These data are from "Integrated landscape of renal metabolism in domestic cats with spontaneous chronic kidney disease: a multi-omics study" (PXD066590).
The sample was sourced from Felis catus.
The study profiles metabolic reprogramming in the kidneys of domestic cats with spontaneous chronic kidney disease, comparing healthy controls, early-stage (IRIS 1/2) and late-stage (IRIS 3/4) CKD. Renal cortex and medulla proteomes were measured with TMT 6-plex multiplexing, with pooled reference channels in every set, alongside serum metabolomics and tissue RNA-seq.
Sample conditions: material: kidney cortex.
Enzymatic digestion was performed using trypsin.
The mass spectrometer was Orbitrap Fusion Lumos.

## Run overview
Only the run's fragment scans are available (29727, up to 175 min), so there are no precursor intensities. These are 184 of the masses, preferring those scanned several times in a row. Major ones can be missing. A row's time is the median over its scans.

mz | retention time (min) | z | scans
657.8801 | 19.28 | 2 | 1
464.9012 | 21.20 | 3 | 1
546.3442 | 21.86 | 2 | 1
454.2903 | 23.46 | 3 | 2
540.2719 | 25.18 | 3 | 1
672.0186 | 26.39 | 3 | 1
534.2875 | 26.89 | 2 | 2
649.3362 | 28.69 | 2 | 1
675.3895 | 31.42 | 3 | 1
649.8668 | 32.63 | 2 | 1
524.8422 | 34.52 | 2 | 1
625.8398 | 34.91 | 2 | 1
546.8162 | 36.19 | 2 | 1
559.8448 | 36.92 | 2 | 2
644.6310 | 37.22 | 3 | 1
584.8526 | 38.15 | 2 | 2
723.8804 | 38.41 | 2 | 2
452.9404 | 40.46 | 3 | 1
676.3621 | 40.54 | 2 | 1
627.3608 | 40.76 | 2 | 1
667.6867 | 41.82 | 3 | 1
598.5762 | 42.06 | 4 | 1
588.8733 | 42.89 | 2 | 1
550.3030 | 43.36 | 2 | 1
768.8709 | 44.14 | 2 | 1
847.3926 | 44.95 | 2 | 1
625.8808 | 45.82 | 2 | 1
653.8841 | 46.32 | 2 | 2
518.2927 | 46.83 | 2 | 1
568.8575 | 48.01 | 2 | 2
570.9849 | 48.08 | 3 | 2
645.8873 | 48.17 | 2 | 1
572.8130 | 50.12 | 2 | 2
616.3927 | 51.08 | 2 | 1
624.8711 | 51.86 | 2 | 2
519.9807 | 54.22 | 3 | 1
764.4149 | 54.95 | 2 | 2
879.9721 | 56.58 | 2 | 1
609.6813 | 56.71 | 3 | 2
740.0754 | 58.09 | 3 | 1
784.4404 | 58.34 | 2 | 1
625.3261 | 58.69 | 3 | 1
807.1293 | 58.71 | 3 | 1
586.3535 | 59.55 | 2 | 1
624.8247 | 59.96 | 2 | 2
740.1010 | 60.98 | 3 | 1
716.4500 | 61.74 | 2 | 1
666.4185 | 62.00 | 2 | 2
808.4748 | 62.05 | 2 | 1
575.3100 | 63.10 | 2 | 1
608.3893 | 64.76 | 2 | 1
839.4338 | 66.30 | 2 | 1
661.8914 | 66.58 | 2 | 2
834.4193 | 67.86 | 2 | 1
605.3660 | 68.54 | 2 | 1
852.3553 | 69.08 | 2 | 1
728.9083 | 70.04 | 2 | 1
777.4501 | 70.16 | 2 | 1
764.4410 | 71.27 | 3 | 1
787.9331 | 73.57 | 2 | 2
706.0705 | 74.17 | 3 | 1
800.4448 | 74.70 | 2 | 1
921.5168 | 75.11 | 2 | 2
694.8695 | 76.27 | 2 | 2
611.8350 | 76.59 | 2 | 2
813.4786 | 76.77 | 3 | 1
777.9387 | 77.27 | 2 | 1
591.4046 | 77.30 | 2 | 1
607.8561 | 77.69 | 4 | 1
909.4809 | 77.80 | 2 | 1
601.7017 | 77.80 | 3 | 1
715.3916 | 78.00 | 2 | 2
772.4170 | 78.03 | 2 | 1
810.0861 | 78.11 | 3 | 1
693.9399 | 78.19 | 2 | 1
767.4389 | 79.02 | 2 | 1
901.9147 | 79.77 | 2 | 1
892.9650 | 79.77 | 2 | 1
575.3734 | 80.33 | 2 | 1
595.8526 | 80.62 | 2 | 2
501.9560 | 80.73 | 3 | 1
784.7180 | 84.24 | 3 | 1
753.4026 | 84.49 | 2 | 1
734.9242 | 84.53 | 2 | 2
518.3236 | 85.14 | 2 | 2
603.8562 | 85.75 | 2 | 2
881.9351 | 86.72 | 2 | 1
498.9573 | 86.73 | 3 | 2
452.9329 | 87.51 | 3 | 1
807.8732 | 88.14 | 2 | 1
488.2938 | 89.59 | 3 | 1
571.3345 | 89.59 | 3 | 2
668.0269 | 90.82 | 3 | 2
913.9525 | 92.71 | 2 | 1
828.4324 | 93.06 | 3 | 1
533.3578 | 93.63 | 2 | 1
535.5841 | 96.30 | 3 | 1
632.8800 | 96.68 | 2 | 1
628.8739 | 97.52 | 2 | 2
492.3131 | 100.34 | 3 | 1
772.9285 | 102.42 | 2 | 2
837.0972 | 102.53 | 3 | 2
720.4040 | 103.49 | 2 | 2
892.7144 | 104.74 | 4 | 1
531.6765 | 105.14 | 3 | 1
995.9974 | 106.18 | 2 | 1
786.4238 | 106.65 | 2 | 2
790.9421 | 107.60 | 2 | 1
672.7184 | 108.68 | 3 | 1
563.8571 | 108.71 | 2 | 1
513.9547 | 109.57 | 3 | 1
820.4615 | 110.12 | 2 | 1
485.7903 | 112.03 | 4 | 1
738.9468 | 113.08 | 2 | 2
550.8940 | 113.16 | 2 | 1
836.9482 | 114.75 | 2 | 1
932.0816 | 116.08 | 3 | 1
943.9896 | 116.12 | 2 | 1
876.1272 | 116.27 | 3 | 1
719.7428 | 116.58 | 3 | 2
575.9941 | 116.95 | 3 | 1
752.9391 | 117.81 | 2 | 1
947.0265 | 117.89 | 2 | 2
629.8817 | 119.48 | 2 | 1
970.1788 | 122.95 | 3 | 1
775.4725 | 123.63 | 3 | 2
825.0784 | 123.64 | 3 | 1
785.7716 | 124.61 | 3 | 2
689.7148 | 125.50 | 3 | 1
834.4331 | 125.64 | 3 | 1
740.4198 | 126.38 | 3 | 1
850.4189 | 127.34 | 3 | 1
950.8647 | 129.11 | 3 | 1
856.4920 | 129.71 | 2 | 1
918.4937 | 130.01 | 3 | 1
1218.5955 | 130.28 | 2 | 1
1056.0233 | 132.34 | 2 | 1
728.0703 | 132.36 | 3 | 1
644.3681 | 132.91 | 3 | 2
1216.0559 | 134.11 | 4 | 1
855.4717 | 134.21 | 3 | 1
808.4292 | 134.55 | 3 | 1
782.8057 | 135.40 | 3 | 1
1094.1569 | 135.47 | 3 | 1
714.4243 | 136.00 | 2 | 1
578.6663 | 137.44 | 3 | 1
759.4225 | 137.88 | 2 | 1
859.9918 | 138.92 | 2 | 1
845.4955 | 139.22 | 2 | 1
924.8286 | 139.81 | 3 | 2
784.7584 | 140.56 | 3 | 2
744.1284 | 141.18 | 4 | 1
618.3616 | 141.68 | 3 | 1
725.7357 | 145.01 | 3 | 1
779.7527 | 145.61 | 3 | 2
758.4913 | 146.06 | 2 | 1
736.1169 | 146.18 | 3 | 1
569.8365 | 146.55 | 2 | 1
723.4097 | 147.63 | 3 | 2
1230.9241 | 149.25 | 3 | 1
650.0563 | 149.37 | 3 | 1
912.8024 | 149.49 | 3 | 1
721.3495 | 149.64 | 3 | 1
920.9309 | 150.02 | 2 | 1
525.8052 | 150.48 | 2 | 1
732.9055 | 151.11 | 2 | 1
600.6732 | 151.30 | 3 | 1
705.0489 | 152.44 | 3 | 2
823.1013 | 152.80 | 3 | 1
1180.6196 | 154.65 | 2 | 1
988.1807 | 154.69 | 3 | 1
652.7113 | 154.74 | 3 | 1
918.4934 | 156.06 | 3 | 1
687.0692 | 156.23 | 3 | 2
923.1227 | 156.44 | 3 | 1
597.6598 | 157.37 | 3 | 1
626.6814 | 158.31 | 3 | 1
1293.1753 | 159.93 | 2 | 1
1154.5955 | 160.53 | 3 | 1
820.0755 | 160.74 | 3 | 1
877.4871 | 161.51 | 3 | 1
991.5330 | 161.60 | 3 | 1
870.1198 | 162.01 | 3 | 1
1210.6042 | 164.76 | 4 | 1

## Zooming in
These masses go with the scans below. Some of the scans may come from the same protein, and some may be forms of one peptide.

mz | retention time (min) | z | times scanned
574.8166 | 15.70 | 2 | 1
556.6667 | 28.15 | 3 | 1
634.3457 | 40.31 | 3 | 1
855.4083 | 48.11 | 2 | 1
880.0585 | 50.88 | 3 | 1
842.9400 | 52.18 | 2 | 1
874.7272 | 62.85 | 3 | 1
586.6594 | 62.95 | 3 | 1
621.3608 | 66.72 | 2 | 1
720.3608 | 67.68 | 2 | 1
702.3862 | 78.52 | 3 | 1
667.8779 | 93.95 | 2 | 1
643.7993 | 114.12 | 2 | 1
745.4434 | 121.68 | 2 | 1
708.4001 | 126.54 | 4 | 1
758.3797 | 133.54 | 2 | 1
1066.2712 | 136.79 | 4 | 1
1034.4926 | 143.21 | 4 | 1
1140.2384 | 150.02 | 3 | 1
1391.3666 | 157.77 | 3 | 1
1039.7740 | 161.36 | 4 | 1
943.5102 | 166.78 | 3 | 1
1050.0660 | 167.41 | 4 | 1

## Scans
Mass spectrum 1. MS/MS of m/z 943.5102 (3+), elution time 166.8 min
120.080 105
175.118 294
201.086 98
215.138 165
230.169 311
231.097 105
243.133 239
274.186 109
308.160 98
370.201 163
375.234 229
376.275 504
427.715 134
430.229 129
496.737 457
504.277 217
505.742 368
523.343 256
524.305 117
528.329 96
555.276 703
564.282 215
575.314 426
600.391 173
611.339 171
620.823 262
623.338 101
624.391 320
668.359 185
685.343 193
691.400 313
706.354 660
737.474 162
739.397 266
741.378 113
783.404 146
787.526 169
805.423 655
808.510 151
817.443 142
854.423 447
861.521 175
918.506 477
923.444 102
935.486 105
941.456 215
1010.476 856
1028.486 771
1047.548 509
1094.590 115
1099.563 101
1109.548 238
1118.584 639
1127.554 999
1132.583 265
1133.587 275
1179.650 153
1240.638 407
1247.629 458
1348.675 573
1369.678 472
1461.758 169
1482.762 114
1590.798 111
What each peak is:
  376.275 y1 +K[+229.1629]
  523.343 y2 +F
  624.391 y3 +T
  737.474 y4 +I
  808.510 y5 +A
  600.391 b4
  817.443 b6 +GC[+57.0215]
  1132.583 b9 +SID
  120.080 F immonium
  230.169 tag ion
  1133.587 b9 13C
Top hit: [+229.1629]-GSLLGC[+57.0215]SIDITSVLDMEAITFK[+229.1629] - 0.90
Source protein: Calpain-1 catalytic subunit (IARS1, A0ABI7ZY33)
Likely co-fragmented peptide: [+229.1629]-FFSGADSSVLELTEAELVMAETVR/3 at m/z 944.15, with y1 175.118, y2 274.186, y3 375.234, y4 504.277, b2 524.305, y5 575.314, b3 611.339, b4 668.359, y6 706.354, b5 739.397, y7 805.423, b6 854.423, y8 918.506, b7 941.456, b8 1028.486, y9 1047.548, y10 1118.584, b9 1127.554, b10 1240.638, y11 1247.629, y12 1348.675, b11 1369.678, y13 1461.758, b12 1482.762, y14 1590.798

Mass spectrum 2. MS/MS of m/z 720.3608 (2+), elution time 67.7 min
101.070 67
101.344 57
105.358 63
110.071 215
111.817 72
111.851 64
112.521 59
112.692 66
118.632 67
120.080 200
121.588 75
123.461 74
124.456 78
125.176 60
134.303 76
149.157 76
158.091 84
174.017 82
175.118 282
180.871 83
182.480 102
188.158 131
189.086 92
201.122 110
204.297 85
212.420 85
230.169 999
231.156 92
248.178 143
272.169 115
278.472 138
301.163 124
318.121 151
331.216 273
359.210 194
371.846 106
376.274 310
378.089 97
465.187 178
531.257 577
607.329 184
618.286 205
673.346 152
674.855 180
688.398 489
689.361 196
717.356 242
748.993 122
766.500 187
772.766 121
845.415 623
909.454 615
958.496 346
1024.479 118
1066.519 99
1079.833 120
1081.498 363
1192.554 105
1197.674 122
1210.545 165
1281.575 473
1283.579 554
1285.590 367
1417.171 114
What each peak is:
  175.118 y1 +R
  909.454 y7
  1024.479 y8 +D
  1081.498 y9 +G
  359.210 b1 +[+229.1629]-E
  531.257 b3 +GD
  618.286 b4 +S
  717.356 b5 +V
  845.415 b6 +Q
  958.496 b7 +L
  158.091 y1-NH3
  318.121 y2-NH3
  465.187 y3-NH3
  331.216 a1
  689.361 a5
  101.070 Q immonium
  120.080 F immonium
  230.169 tag ion
Top hit: [+229.1629]-EGDSVQLFC[+57.0215]R - 0.99
Source protein: Ig-like domain-containing protein (BCAM, A0ABI7Y6U1)

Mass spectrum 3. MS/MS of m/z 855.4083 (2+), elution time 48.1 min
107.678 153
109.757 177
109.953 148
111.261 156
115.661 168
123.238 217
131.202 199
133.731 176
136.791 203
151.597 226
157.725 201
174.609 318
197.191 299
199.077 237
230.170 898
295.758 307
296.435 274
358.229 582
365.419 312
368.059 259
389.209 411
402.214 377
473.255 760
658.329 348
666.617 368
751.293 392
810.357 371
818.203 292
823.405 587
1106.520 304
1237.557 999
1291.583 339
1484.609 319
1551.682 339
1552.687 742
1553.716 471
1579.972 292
What each peak is:
  810.357 y7
  1237.557 y12
  358.229 b1 +[+229.1629]-Q
  473.255 b2 +D
  658.329 b5 +GGA
  1291.583 b11
  402.214 y3-NH3
  230.170 tag ion
Top hit: [+229.1629]-QDGGALEGSSC[+57.0215]PFR - 0.90
Source protein: heme oxygenase (biliverdin-producing) (HMOX2, A0ABI7WGS2)

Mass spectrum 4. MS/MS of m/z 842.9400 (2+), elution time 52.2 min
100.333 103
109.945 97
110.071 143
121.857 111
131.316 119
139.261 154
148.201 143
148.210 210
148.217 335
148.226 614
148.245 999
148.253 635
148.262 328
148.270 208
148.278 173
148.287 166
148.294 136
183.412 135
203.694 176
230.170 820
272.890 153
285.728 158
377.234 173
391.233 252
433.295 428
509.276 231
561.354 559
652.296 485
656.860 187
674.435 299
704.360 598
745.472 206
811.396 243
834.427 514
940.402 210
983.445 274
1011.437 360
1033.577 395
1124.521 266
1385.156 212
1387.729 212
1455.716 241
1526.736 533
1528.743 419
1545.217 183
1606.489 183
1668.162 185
What each peak is:
  433.295 y2 +GK[+229.1629]
  561.354 y3 +Q
  674.435 y4 +I
  745.472 y5 +A
  1033.577 y8 +NSS
  377.234 b1 +[+229.1629]-F
  652.296 b3 +C[+57.0215]D
  940.402 b6 +NSS
  1011.437 b7 +A
  1124.521 b8 +I
  509.276 a2
  983.445 a7
  834.427 parent-NH3 2+
  230.170 tag ion
Top hit: [+229.1629]-FC[+57.0215]DNSSAIQGK[+229.1629] - 0.99
Source protein: phosphoribosylformylglycinamidine synthase (PFAS, A0ABI8AJN8)

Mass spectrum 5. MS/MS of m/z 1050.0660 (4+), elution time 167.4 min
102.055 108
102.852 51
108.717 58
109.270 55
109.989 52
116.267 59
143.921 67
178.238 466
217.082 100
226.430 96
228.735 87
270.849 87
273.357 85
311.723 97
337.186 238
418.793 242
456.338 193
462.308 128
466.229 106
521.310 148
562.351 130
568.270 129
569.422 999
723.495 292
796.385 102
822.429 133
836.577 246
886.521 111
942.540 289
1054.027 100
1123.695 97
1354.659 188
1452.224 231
What each peak is:
  568.270 y4
  796.385 y6 +LD
  822.429 y11 2+
  1452.224 y22 2+
  456.338 b2 +[+229.1629]-IL
  569.422 b3 +I
  723.495 b5 +PG
  836.577 b6 +I
  1123.695 b9 +SEA
  217.082 int SE
  102.055 E immonium
Top hit: [+229.1629]-ILIPGISEAVAPVTEEELALYDK[+229.1629]IDFDLDEYTR with an M+1 precursor - 0.90
Source protein: Cytosolic non-specific dipeptidase (CNDP2, A0ABI7X4T6)

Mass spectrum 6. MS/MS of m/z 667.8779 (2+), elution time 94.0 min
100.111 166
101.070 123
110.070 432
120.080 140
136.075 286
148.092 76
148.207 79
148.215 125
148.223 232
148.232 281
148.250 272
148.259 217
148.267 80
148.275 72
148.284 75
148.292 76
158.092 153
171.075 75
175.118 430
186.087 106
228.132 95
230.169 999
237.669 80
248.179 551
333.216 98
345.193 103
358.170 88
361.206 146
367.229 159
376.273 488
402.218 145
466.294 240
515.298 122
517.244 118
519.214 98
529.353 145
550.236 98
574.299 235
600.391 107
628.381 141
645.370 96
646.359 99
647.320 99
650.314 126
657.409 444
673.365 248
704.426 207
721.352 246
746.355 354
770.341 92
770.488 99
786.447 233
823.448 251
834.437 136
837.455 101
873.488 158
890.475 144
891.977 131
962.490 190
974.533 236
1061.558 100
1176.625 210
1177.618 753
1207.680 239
What each peak is:
  175.118 y1 +R
  873.488 y8
  974.533 y9 +T
  361.206 b1 +[+229.1629]-M
  650.314 b4 +TGM
  721.352 b5 +A
  834.437 b6 +L
  962.490 b7 +Q
  1061.558 b8 +V
  158.092 y1-NH3
  333.216 a1
  101.070 Q immonium
  230.169 tag ion
Top hit: [+229.1629]-MTGMALQVVR - 0.99
Source protein: Large ribosomal subunit protein bL12 oligomerization domain-containing protein (MRPL12, A0ABI7ZN58)

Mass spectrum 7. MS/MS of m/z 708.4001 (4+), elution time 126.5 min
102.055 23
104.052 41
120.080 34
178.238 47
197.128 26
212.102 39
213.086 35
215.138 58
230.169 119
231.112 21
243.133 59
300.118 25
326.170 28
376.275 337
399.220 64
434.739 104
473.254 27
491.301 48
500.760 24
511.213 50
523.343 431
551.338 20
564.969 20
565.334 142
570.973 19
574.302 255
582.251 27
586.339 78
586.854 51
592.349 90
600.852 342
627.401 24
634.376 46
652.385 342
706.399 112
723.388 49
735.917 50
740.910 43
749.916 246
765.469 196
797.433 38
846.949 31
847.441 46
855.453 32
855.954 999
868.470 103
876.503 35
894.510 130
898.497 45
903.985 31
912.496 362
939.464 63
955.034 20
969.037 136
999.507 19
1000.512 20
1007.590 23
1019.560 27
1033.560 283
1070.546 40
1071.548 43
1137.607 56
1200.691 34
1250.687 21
What each peak is:
  376.275 y1 +K[+229.1629]
  523.343 y2 +F
  652.385 y3 +E
  765.469 y4 +I
  894.510 y5 +E
  1007.590 y6 +L
  1250.687 y18 2+
  574.302 b3 +[+229.1629]-TQD
  565.334 b6 2+ +PTK[+229.1629]
  1200.691 b7 +A
  600.852 b7 2+
  706.399 b9 2+ +PN
  749.916 b10 2+ +S
  855.954 b12 2+ +PD
  912.496 b13 2+ +I
  969.037 b14 2+ +L
  1033.560 b15 2+ +E
  634.376 y3-H2O
  876.503 y5-H2O
  740.910 b10-H2O 2+
  846.949 b12-H2O 2+
  847.441 b12-NH3 2+
  903.985 b13-NH3 2+
  212.102 int PN
  213.086 int DP
  215.138 int LE-CO
  243.133 int LE
  300.118 int SPD
  326.170 int PDI
  511.213 int PNSPD
  627.401 int PTK[+229.1629]A
  102.055 E immonium
  120.080 F immonium
  230.169 tag ion
Top hit: [+229.1629]-TQDPTK[+229.1629]APNSPDILEIEFK[+229.1629] - 0.99
Source protein: argininosuccinate synthase (ASS1, A0ABI7Y4R5)

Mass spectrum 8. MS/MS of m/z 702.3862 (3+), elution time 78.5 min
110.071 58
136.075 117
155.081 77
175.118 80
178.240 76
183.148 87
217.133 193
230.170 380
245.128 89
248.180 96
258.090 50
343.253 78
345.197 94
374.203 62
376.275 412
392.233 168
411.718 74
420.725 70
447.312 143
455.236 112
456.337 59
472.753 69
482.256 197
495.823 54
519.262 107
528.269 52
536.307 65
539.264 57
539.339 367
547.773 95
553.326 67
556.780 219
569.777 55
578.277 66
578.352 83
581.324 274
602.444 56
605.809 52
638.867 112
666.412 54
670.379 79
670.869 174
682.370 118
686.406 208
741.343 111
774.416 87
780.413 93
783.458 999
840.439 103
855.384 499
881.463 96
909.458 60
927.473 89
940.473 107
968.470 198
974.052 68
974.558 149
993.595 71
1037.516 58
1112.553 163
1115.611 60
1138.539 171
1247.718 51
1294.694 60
What each peak is:
  376.275 y1 +K[+229.1629]
  539.339 y2 +Y
  686.406 y3 +F
  783.458 y4 +P
  392.233 y4 2+
  993.595 y6 +PL
  345.197 b1 +[+229.1629]-D
  482.256 b2 +H
  581.324 b3 +V
  682.370 b4 +T
  840.439 b6 +TG
  420.725 b6 2+
  927.473 b7 +S
  528.269 b8 2+ +Q
  1112.553 b9 +G
  556.780 b9 2+
  411.718 b6-H2O 2+
  909.458 b7-H2O
  455.236 b7-H2O 2+
  1037.516 b8-H2O
  519.262 b8-H2O 2+
  547.773 b9-H2O 2+
  553.326 a3
  155.081 int GP
  217.133 int PF-CO
  245.128 int PF
  110.071 H immonium
  136.075 Y immonium
  230.170 tag ion
Top hit: [+229.1629]-DHVTTGSQGPLPFYK[+229.1629] - 0.99
Source protein: Large ribosomal subunit protein bL12 oligomerization domain-containing protein (MRPL12, A0ABI7ZN58)
Likely co-fragmented peptide: [+229.1629]-C[+57.0215]TSYNIPC[+57.0215]TSDMAK[+229.1629]/3 at m/z 702.67, with y2 447.312, b3 578.277, y3 578.352, b4 741.343, y5 780.413, b5 855.384, y6 881.463, b6 968.470, y8 1138.539

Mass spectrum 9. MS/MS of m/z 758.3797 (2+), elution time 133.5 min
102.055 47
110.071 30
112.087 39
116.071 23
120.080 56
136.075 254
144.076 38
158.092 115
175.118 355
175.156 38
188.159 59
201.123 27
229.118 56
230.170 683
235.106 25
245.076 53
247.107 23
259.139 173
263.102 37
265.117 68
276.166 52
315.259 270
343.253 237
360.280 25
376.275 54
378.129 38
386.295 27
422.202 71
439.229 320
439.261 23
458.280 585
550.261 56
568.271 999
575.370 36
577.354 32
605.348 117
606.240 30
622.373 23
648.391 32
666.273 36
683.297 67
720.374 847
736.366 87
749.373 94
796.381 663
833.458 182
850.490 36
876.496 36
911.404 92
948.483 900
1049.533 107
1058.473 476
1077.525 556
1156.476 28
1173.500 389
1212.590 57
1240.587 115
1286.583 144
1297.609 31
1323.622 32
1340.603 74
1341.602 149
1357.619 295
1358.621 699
What each peak is:
  175.118 y1 +R
  276.166 y2 +T
  439.229 y3 +Y
  568.271 y4 +E
  683.297 y5 +D
  796.381 y6 +L
  911.404 y7 +D
  1058.473 y8 +F
  1173.500 y9 +D
  343.253 b1 +[+229.1629]-I
  458.280 b2 +D
  605.348 b3 +F
  720.374 b4 +D
  833.458 b5 +L
  948.483 b6 +D
  1077.525 b7 +E
  1240.587 b8 +Y
  158.092 y1-NH3
  259.139 y2-NH3
  422.202 y3-NH3
  550.261 y4-H2O
  666.273 y5-NH3
  1156.476 y9-NH3
  1323.622 b9-H2O
  315.259 a1
  577.354 a3
  1049.533 a7
  1212.590 a8
  749.373 parent-H2O 2+
  201.123 int DL-CO
  229.118 int DL
  235.106 int DF-CO
  245.076 int DE
  247.107 int YT-H2O
  263.102 int DF
  265.117 int YT
  378.129 int DFD
  102.055 E immonium
  112.087 R-NH3 immonium
  120.080 F immonium
  136.075 Y immonium
  230.170 tag ion
Top hit: [+229.1629]-IDFDLDEYTR - 0.99
Source protein: Cytosolic non-specific dipeptidase (CNDP2, A0ABI7X4T6)

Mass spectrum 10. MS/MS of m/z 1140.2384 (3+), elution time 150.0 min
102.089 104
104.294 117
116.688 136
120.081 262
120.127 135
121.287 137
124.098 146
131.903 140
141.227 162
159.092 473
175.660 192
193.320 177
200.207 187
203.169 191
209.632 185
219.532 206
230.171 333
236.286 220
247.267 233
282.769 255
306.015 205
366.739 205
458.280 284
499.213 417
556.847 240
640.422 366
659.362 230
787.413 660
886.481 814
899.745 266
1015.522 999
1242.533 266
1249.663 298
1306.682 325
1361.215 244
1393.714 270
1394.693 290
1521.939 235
What each peak is: nothing assigned
Top hit: not identified

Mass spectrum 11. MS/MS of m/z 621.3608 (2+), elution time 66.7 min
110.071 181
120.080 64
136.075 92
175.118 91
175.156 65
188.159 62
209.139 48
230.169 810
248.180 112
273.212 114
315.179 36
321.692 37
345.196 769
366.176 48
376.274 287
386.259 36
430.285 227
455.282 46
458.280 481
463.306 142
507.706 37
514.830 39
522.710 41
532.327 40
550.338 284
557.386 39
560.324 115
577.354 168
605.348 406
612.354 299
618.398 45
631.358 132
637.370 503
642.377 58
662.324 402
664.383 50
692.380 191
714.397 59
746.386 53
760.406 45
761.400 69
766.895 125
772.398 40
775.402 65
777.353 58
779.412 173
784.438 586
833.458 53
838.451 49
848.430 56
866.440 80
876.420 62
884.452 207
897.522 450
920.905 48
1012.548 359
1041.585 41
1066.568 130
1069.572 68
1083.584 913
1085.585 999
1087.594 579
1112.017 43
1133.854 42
What each peak is:
  376.274 y1 +K[+229.1629]
  463.306 y2 +S
  550.338 y3 +S
  637.370 y4 +S
  784.438 y5 +F
  897.522 y6 +L
  345.196 b1 +[+229.1629]-D
  458.280 b2 +L
  605.348 b3 +F
  692.380 b4 +S
  779.412 b5 +S
  866.440 b6 +S
  532.327 y3-H2O
  761.400 b5-H2O
  848.430 b6-H2O
  430.285 a2
  577.354 a3
  664.383 a4
  838.451 a6
  612.354 parent-H2O 2+
  120.080 F immonium
  230.169 tag ion
Top hit: [+229.1629]-DLFSSSK[+229.1629] - 0.99
Source protein: Serpin domain-containing protein (SERPINB1, A0ABI7ZJH1)

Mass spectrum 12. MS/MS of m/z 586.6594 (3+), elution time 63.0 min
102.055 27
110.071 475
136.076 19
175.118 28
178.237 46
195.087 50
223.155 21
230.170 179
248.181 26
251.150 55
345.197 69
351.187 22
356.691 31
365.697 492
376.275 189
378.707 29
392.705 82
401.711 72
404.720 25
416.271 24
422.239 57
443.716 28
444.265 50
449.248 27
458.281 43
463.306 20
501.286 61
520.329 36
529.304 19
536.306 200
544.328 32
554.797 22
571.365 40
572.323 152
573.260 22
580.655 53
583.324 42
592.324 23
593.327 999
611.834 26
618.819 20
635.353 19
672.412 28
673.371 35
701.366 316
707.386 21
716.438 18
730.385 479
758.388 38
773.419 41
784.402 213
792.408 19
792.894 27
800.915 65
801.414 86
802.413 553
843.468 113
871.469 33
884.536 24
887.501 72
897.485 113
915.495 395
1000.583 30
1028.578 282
What each peak is:
  376.275 y1 +K[+229.1629]
  536.306 y2 +C[+57.0215]
  593.327 y3 +G
  730.385 y4 +H
  365.697 y4 2+
  843.468 y5 +L
  422.239 y5 2+
  529.304 y7 2+ +TL
  707.386 y11 2+
  345.197 b1 +[+229.1629]-D
  444.265 b2 +V
  501.286 b3 +G
  572.323 b4 +A
  701.366 b5 +E
  802.413 b6 +T
  915.495 b7 +L
  1028.578 b8 +L
  583.324 b9 2+ +H
  611.834 b10 2+ +G
  784.402 b6-H2O
  897.485 b7-H2O
  416.271 a2
  544.328 a4
  673.371 a5
  887.501 a7
  1000.583 a8
  580.655 parent-H2O 3+
  195.087 int HG
  223.155 int LH-CO
  251.150 int LH
  102.055 E immonium
  110.071 H immonium
  230.170 tag ion
Top hit: [+229.1629]-DVGAETLLHGC[+57.0215]K[+229.1629] - 0.99
Source protein: Cytosolic non-specific dipeptidase (CNDP2, A0ABI7X4T6)

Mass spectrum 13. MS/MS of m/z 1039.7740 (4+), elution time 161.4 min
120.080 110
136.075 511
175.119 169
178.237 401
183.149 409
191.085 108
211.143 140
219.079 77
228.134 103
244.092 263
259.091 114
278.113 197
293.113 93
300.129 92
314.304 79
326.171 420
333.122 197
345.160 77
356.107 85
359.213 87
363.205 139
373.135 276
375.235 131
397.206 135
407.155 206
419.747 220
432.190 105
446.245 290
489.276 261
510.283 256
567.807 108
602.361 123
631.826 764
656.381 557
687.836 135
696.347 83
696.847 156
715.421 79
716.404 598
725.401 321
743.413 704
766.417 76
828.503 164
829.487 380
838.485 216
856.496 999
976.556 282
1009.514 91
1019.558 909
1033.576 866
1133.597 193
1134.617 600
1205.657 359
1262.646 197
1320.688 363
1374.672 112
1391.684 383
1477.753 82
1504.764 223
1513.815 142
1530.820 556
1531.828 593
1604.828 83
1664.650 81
What each peak is:
  175.119 y1 +R
  375.235 y3 +SL
  489.276 y4 +N
  602.361 y5 +I
  716.404 y6 +N
  829.487 y7 +I
  976.556 y8 +F
  1033.576 y9 +G
  1134.617 y10 +T
  1205.657 y11 +A
  1320.688 y12 +D
  1530.820 y14 +PI
  359.213 b1 +[+229.1629]-E
  446.245 b2 +S
  656.381 b4 +PL
  743.413 b5 +S
  856.496 b6 +L
  1019.558 b7 +Y
  1133.597 b8 +N
  1262.646 b9 +E
  1391.684 b10 +E
  1504.764 b11 +L
  725.401 b5-H2O
  838.485 b6-H2O
  1374.672 b10-NH3
  715.421 a5
  828.503 a6
  183.149 int PL-CO
  191.085 int SM-CO
  211.143 int PL
  219.079 int SM
  228.134 int VQ
  244.092 int NE
  259.091 int EE
  278.113 int YN
  293.113 int YE
  300.129 int QGN
  326.171 int PID
  333.122 int SMN
  345.160 int MNV
  373.135 int NEE
  397.206 int PIDA
  407.155 int YNE
  432.190 int VSMN
  120.080 F immonium
  136.075 Y immonium
  1531.828 y14 13C
Top hit: [+229.1629]-ESPLSLYNEELVSMNVQGNYEPIDATGFININSLR - 0.99
Source protein: argininosuccinate synthase (ASS1, A0ABI7Y4R5)

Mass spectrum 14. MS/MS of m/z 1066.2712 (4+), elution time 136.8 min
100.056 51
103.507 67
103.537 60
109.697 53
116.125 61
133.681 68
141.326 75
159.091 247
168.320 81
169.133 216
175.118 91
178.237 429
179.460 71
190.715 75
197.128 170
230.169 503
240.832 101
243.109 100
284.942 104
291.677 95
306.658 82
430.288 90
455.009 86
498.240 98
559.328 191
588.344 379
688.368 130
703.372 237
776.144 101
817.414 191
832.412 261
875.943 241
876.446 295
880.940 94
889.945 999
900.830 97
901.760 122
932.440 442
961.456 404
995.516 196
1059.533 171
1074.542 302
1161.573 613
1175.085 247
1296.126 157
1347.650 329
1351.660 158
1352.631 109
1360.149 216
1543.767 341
What each peak is:
  175.118 y1 +R
  588.344 y5
  703.372 y6 +D
  832.412 y7 +E
  961.456 y8 +E
  1074.542 y9 +L
  1161.573 y10 +S
  1347.650 y11 +W
  1543.767 y13 +PV
  430.288 b2 +[+229.1629]-SL
  559.328 b3 +E
  688.368 b4 +E
  817.414 b5 +E
  932.440 b6 +D
  889.945 b11 2+
  1059.533 b14 2+ +PLE
  1360.149 b19 2+
  880.940 b11-H2O 2+
  169.133 int PV-CO
  197.128 int PV
  243.109 int NQ
  159.091 W immonium
  230.169 tag ion
Top hit: [+229.1629]-SLEEEDQETMK[+229.1629]PLETENQEPVWSLEEDQATLR - 0.99
Source protein: IF rod domain-containing protein (NES, A0ABI7WPZ5)

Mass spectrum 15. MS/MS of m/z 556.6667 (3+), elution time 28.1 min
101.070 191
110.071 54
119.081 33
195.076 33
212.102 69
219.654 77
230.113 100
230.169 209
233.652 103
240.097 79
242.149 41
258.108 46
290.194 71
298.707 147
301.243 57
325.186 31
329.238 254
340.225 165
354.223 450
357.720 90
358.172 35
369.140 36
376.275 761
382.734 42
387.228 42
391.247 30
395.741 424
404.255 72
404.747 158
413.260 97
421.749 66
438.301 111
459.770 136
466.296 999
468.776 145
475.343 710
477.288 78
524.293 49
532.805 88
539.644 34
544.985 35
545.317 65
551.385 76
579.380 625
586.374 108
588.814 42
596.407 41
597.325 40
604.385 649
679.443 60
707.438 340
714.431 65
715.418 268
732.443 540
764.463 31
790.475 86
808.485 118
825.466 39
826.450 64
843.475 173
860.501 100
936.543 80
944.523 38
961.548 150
What each peak is:
  376.275 y1 +K[+229.1629]
  475.343 y2 +V
  604.385 y3 +E
  732.443 y4 +Q
  860.501 y5 +Q
  961.548 y6 +T
  329.238 b1 +[+229.1629]-V
  466.296 b2 +H
  233.652 b2 2+
  579.380 b3 +L
  290.194 b3 2+
  707.438 b4 +Q
  354.223 b4 2+
  808.485 b5 +T
  404.747 b5 2+
  936.543 b6 +Q
  468.776 b6 2+
  532.805 b7 2+ +Q
  597.325 b8 2+ +E
  586.374 y3-H2O
  714.431 y4-H2O
  715.418 y4-NH3
  357.720 y4-H2O 2+
  843.475 y5-NH3
  421.749 y5-H2O 2+
  944.523 y6-NH3
  790.475 b5-H2O
  395.741 b5-H2O 2+
  459.770 b6-H2O 2+
  524.293 b7-NH3 2+
  588.814 b8-NH3 2+
  301.243 a1
  438.301 a2
  551.385 a3
  679.443 a4
  212.102 int QT-H2O
  230.113 int QT
  240.097 int QE-H2O
  242.149 int LQ
  258.108 int QE
  358.172 int QTQ
  101.070 Q immonium
  110.071 H immonium
  230.169 tag ion
Top hit: [+229.1629]-VHLQTQQEVK[+229.1629] - 0.99
Source protein: Large ribosomal subunit protein bL12 oligomerization domain-containing protein (MRPL12, A0ABI7ZN58)

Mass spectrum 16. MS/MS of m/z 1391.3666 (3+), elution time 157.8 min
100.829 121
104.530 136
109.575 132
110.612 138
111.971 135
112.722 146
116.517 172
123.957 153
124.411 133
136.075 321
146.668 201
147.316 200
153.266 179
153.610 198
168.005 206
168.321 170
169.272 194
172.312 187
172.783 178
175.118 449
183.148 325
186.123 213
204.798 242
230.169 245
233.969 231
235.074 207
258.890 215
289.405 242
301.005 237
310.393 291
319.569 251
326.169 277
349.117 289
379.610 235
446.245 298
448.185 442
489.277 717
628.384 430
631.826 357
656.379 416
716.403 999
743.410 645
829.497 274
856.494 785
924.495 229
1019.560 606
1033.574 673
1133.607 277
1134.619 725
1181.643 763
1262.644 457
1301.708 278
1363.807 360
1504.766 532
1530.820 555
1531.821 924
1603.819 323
Relative to scan 13, the neutral mass is about 16.01 Da heavier. The peaks in common include scan 13's b9, b11, y1, y4, y6, y9, y10 and y14.
What each peak is:
  175.118 y1 +R
  489.277 y4 +NSL
  716.403 y6 +NI
  1033.574 y9 +GFI
  1134.619 y10 +T
  1530.820 y14
  446.245 b2 +[+229.1629]-ES
  656.379 b4 +PL
  743.410 b5 +S
  856.494 b6 +L
  1019.560 b7 +Y
  1133.607 b8 +N
  1262.644 b9 +E
  1504.766 b11 +EL
  1603.819 b12 +V
  628.384 a4
  235.074 int SM[+15.9949]
  326.169 int PID
  349.117 int SM[+15.9949]N
  448.185 int VSM[+15.9949]N
  136.075 Y immonium
  230.169 tag ion
  1531.821 y14 13C
Top hit: [+229.1629]-ESPLSLYNEELVSM[+15.9949]NVQGNYEPIDATGFININSLR - 0.90
Source protein: argininosuccinate synthase (ASS1, A0ABI7Y4R5)

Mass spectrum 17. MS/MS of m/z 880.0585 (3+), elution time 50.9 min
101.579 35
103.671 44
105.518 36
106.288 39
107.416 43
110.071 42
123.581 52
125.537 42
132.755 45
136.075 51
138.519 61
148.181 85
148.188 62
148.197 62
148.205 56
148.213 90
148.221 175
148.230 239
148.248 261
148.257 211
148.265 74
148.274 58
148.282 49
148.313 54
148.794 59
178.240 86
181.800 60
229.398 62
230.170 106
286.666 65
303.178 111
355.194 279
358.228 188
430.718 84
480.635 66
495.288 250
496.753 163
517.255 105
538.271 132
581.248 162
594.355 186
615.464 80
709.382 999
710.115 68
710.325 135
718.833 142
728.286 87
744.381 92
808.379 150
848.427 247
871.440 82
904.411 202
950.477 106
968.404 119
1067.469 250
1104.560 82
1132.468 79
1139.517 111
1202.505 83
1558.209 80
What each peak is:
  303.178 y2 +QR
  581.248 y4 +MM[+15.9949]
  808.379 y6 +NL
  968.404 y7 +C[+57.0215]
  1202.505 y9 +AY
  358.228 b1 +[+229.1629]-Q
  495.288 b2 +H
  594.355 b3 +V
  709.382 b4 +D
  355.194 b4 2+
  496.753 b7 2+ +PEG
  718.833 b12 2+
  517.255 y4-CH4SO
  744.381 y6-CH4SO
  904.411 y7-CH4SO
  1067.469 y8-CH4SO
  1132.468 y20-NH3 2+
  538.271 b8-H2O 2+
  710.325 b12-NH3 2+
  110.071 H immonium
  136.075 Y immonium
  230.170 tag ion
Top hit: [+229.1629]-QHVDPEGTGGNDAYC[+57.0215]NLMM[+15.9949]QR - 0.55; [+229.1629]-QHVDPEGTGGNDAYC[+57.0215]NLM[+15.9949]MQR - 0.40
The site of the modification is ambiguous.
Source protein: Ribonuclease 4 (RNASE4, A0ABI7XWQ2)

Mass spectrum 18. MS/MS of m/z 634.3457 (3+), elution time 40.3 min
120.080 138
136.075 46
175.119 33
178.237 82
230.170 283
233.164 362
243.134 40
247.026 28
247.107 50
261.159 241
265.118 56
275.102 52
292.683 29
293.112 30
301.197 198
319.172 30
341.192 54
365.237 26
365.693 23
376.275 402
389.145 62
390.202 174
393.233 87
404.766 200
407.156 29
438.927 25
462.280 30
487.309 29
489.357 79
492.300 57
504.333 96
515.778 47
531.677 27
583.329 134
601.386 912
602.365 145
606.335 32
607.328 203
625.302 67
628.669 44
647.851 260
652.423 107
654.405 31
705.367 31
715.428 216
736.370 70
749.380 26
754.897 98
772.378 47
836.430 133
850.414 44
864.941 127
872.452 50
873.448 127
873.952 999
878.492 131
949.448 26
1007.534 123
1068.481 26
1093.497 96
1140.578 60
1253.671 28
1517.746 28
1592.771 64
What each peak is:
  376.275 y1 +K[+229.1629]
  489.357 y2 +I
  652.423 y3 +Y
  404.766 y4 2+ +R
  462.280 y5 2+ +D
  583.329 y7 2+ +NQ
  647.851 y8 2+ +E
  705.367 y9 2+ +D
  754.897 y10 2+ +V
  393.233 b1 +[+229.1629]-Y
  492.300 b2 +V
  607.328 b3 +D
  736.370 b4 +E
  850.414 b5 +N
  1093.497 b7 +QD
  625.302 b8 2+ +R
  365.237 a1
  628.669 parent-NH3 3+
  136.075 Y immonium
  230.170 tag ion
Top hit: [+229.1629]-YVDENQDRYIK[+229.1629] - 0.99
Source protein: Cytosolic non-specific dipeptidase (CNDP2, A0ABI7X4T6)

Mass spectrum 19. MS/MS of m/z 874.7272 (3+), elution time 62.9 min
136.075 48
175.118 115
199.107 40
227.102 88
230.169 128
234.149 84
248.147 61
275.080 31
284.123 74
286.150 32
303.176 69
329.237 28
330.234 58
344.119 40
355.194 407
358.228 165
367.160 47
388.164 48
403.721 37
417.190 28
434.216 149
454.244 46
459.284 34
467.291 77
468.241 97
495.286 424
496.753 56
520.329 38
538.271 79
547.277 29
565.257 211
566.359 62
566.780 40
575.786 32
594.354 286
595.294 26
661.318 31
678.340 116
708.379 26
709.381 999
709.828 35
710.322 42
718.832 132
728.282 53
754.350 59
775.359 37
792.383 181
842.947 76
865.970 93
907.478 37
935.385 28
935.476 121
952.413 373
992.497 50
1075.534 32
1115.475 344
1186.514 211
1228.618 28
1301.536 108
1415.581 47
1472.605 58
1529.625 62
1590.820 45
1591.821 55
What each peak is:
  175.118 y1 +R
  303.176 y2 +Q
  434.216 y3 +M
  565.257 y4 +M
  678.340 y5 +L
  792.383 y6 +N
  952.413 y7 +C[+57.0215]
  1115.475 y8 +Y
  1186.514 y9 +A
  1301.536 y10 +D
  1415.581 y11 +N
  1472.605 y12 +G
  1529.625 y13 +G
  358.228 b1 +[+229.1629]-Q
  495.286 b2 +H
  248.147 b2 2+
  594.354 b3 +V
  709.381 b4 +D
  355.194 b4 2+
  403.721 b5 2+ +P
  935.476 b6 +E
  468.241 b6 2+
  992.497 b7 +G
  496.753 b7 2+
  547.277 b8 2+ +T
  575.786 b9 2+ +G
  661.318 b11 2+ +GN
  718.832 b12 2+ +D
  754.350 b13 2+ +A
  286.150 y2-NH3
  417.190 y3-NH3
  775.359 y6-NH3
  935.385 y7-NH3
  1075.534 b8-H2O
  538.271 b8-H2O 2+
  566.780 b9-H2O 2+
  595.294 b10-H2O 2+
  709.828 b12-H2O 2+
  710.322 b12-NH3 2+
  330.234 a1
  467.291 a2
  566.359 a3
  907.478 a6
  199.107 int PE-CO
  227.102 int PE
  275.080 int C[+57.0215]N
  284.123 int PEG
  344.119 int GGND
  388.164 int C[+57.0215]NL
  136.075 Y immonium
  230.169 tag ion
Top hit: [+229.1629]-QHVDPEGTGGNDAYC[+57.0215]NLMMQR - 0.99
Source protein: Ribonuclease 4 (RNASE4, A0ABI7XWQ2)

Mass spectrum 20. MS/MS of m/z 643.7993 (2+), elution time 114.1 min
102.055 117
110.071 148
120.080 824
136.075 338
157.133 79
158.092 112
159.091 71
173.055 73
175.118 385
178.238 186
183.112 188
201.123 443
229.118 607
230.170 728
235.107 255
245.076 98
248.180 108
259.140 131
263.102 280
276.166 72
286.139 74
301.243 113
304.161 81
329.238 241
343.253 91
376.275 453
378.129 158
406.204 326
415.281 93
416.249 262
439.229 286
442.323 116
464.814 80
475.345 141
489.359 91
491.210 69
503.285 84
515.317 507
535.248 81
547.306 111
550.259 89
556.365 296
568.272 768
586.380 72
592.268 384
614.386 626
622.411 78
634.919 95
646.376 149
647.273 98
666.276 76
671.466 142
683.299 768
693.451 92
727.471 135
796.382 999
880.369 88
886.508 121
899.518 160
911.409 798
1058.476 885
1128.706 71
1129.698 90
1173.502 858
Against scan 9, this peptide measures about 229.16 Da lighter. Recurring here: that scan's y2, y3, y4, y5, y6, y7, y8 and y9. Moved by the same mass: scan 9's b2 to 229.118, b4 to 491.210.
What each peak is:
  175.118 y1 +R
  276.166 y2 +T
  439.229 y3 +Y
  568.272 y4 +E
  683.299 y5 +D
  796.382 y6 +L
  911.409 y7 +D
  1058.476 y8 +F
  1173.502 y9 +D
  229.118 b2 +ID
  491.210 b4 +FD
  158.092 y1-NH3
  259.140 y2-NH3
  550.259 y4-H2O
  666.276 y5-NH3
  201.123 a2
  235.107 int DF-CO
  245.076 int DE
  263.102 int DF
  378.129 int DFD
  102.055 E immonium
  120.080 F immonium
  136.075 Y immonium
Top hit: IDFDLDEYTR - 0.99
Source protein: Cytosolic non-specific dipeptidase (CNDP2, A0ABI7X4T6)

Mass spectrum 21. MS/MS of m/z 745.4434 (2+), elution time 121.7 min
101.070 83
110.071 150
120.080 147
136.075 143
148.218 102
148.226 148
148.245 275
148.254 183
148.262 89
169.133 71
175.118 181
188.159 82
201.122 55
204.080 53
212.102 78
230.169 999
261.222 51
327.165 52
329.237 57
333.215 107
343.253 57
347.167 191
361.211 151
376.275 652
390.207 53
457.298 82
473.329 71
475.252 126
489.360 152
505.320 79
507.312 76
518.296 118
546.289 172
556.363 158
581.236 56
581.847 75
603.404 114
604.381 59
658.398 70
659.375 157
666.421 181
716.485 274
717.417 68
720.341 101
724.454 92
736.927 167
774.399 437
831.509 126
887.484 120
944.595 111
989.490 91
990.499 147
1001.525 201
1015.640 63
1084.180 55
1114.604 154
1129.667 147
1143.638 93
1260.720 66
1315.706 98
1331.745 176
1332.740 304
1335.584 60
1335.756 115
What each peak is:
  376.275 y1 +K[+229.1629]
  489.360 y2 +L
  603.404 y3 +N
  716.485 y4 +L
  831.509 y5 +D
  944.595 y6 +L
  1015.640 y7 +A
  1129.667 y8 +N
  361.211 b1 +[+229.1629]-M
  475.252 b2 +N
  546.289 b3 +A
  659.375 b4 +L
  774.399 b5 +D
  887.484 b6 +L
  1001.525 b7 +N
  1114.604 b8 +L
  333.215 a1
  518.296 a3
  736.927 parent-NH3 2+
  230.169 tag ion
Top hit: [+229.1629]-MNALDLNLK[+229.1629] - 0.99
Source protein: heme oxygenase (biliverdin-producing) (HMOX2, A0ABI7WGS2)

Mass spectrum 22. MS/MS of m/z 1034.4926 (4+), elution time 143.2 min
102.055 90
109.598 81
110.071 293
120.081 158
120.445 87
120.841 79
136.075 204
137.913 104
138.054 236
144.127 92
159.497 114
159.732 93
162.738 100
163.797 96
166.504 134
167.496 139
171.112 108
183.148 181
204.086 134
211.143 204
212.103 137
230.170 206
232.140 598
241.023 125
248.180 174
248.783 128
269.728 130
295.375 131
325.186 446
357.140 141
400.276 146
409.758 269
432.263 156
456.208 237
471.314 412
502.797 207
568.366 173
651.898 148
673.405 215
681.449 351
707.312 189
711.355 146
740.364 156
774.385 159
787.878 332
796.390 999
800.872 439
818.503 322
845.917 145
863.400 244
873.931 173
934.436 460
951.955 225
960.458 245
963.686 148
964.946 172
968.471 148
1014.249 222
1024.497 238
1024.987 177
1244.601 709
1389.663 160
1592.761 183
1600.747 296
What each peak is:
  232.140 y2 +GR
  707.312 y6
  863.400 y8 +GV
  934.436 y9 +A
  1244.601 y13
  1600.747 y17
  800.872 y17 2+
  400.276 b2 +[+229.1629]-GL
  471.314 b3 +A
  568.366 b4 +P
  681.449 b5 +L
  818.503 b6 +H
  409.758 b6 2+
  502.797 b7 2+ +W
  796.390 b13 2+
  787.878 b13-NH3 2+
  171.112 int VA
  183.148 int PL-CO
  211.143 int PL
  212.103 int NP
  325.186 int PLN
  357.140 int PN[+0.9840]GS
  456.208 int PTEQ
  102.055 E immonium
  110.071 H immonium
  136.075 Y immonium
  230.170 tag ion
Top hit: [+229.1629]-GLAPLHWADDDGNPTEQYPLNPN[+0.9840]GSPGGVAGVC[+57.0215]SLDGR with an M+1 precursor - 0.90
Source protein: phosphoribosylformylglycinamidine synthase (PFAS, A0ABI8AJN8)

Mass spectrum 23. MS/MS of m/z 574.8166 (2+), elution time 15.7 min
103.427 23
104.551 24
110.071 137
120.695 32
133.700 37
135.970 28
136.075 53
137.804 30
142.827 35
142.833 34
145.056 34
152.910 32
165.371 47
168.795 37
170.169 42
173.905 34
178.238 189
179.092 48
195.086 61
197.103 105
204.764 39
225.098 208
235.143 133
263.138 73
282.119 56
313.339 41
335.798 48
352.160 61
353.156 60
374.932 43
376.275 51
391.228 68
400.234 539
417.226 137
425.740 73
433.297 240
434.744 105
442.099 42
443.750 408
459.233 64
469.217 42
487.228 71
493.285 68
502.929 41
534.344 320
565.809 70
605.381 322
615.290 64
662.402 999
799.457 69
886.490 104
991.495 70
What each peak is:
  376.275 y1 +K[+229.1629]
  433.297 y2 +G
  534.344 y3 +T
  605.381 y4 +A
  662.402 y5 +G
  799.457 y6 +H
  400.234 y6 2+
  886.490 y7 +S
  443.750 y7 2+
  493.285 y8 2+ +V
  263.138 b2 +YV
  487.228 b4 +SH
  615.290 b6 +GA
  391.228 y6-H2O 2+
  434.744 y7-H2O 2+
  469.217 b4-H2O
  235.143 a2
  459.233 a4
  565.809 parent-H2O 2+
  195.086 int HG
  197.103 int SH-CO
  225.098 int SH
  282.119 int SHG
  353.156 int SHGA
  110.071 H immonium
  136.075 Y immonium
Top hit: YVSHGATGK[+229.1629] - 0.99
Source protein: argininosuccinate synthase (ASS1, A0ABI7Y4R5)

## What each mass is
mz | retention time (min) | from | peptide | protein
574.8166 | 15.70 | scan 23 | YVSHGATGK[+229.1629] | ASS1
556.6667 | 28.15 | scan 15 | [+229.1629]-VHLQTQQEVK[+229.1629] | MRPL12
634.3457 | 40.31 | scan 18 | [+229.1629]-YVDENQDRYIK[+229.1629] | CNDP2
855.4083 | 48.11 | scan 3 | [+229.1629]-QDGGALEGSSC[+57.0215]PFR | HMOX2
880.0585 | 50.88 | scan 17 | [+229.1629]-QHVDPEGTGGNDAYC[+57.0215]NLMM[+15.9949]QR (site uncertain) | RNASE4
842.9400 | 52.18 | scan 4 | [+229.1629]-FC[+57.0215]DNSSAIQGK[+229.1629] | PFAS
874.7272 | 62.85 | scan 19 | [+229.1629]-QHVDPEGTGGNDAYC[+57.0215]NLMMQR | RNASE4
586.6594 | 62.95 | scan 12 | [+229.1629]-DVGAETLLHGC[+57.0215]K[+229.1629] | CNDP2
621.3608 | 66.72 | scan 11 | [+229.1629]-DLFSSSK[+229.1629] | SERPINB1
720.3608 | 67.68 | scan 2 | [+229.1629]-EGDSVQLFC[+57.0215]R | BCAM
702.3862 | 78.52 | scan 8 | [+229.1629]-DHVTTGSQGPLPFYK[+229.1629] | MRPL12
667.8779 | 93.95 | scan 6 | [+229.1629]-MTGMALQVVR | MRPL12
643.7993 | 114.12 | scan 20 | IDFDLDEYTR | CNDP2
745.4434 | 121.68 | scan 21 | [+229.1629]-MNALDLNLK[+229.1629] | HMOX2
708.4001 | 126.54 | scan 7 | [+229.1629]-TQDPTK[+229.1629]APNSPDILEIEFK[+229.1629] | ASS1
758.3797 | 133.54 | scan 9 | [+229.1629]-IDFDLDEYTR | CNDP2
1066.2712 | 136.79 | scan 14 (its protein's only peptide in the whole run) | [+229.1629]-SLEEEDQETMK[+229.1629]PLETENQEPVWSLEEDQATLR | NES (rests on one peptide)
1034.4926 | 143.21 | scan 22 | [+229.1629]-GLAPLHWADDDGNPTEQYPLNPN[+0.9840]GSPGGVAGVC[+57.0215]SLDGR with an M+1 precursor | PFAS
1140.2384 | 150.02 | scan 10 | unknown | -
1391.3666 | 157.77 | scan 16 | [+229.1629]-ESPLSLYNEELVSM[+15.9949]NVQGNYEPIDATGFININSLR | ASS1
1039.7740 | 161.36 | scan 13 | [+229.1629]-ESPLSLYNEELVSMNVQGNYEPIDATGFININSLR | ASS1
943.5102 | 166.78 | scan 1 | [+229.1629]-GSLLGC[+57.0215]SIDITSVLDMEAITFK[+229.1629] | IARS1
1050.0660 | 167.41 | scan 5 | [+229.1629]-ILIPGISEAVAPVTEEELALYDK[+229.1629]IDFDLDEYTR with an M+1 precursor | CNDP2

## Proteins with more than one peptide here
- Scans 3 and 21: 2 peptides of heme oxygenase (biliverdin-producing) (HMOX2, A0ABI7WGS2). These scans cover residues 206-214 and 272-285 of its 316 residues.
- Scans 4 and 22: 2 peptides of phosphoribosylformylglycinamidine synthase (PFAS, A0ABI8AJN8). These scans cover residues 269-279 and 1251-1288 of its 1336 residues.
- Scans 5, 9, 12, 18 and 20: 4 peptides of Cytosolic non-specific dipeptidase (CNDP2, A0ABI7X4T6). These scans cover residues 10-20 and 257-301 of its 475 residues.
- Scans 6, 8 and 15: 3 peptides of Large ribosomal subunit protein bL12 oligomerization domain-containing protein (MRPL12, A0ABI7ZN58). These scans cover residues 161-170, 173-182 and 216-230 of its 416 residues.
- Scans 7, 13, 16 and 23: 3 peptides of argininosuccinate synthase (ASS1, A0ABI7Y4R5). These scans cover residues 164-172, 261-279 and 415-449 of its 463 residues.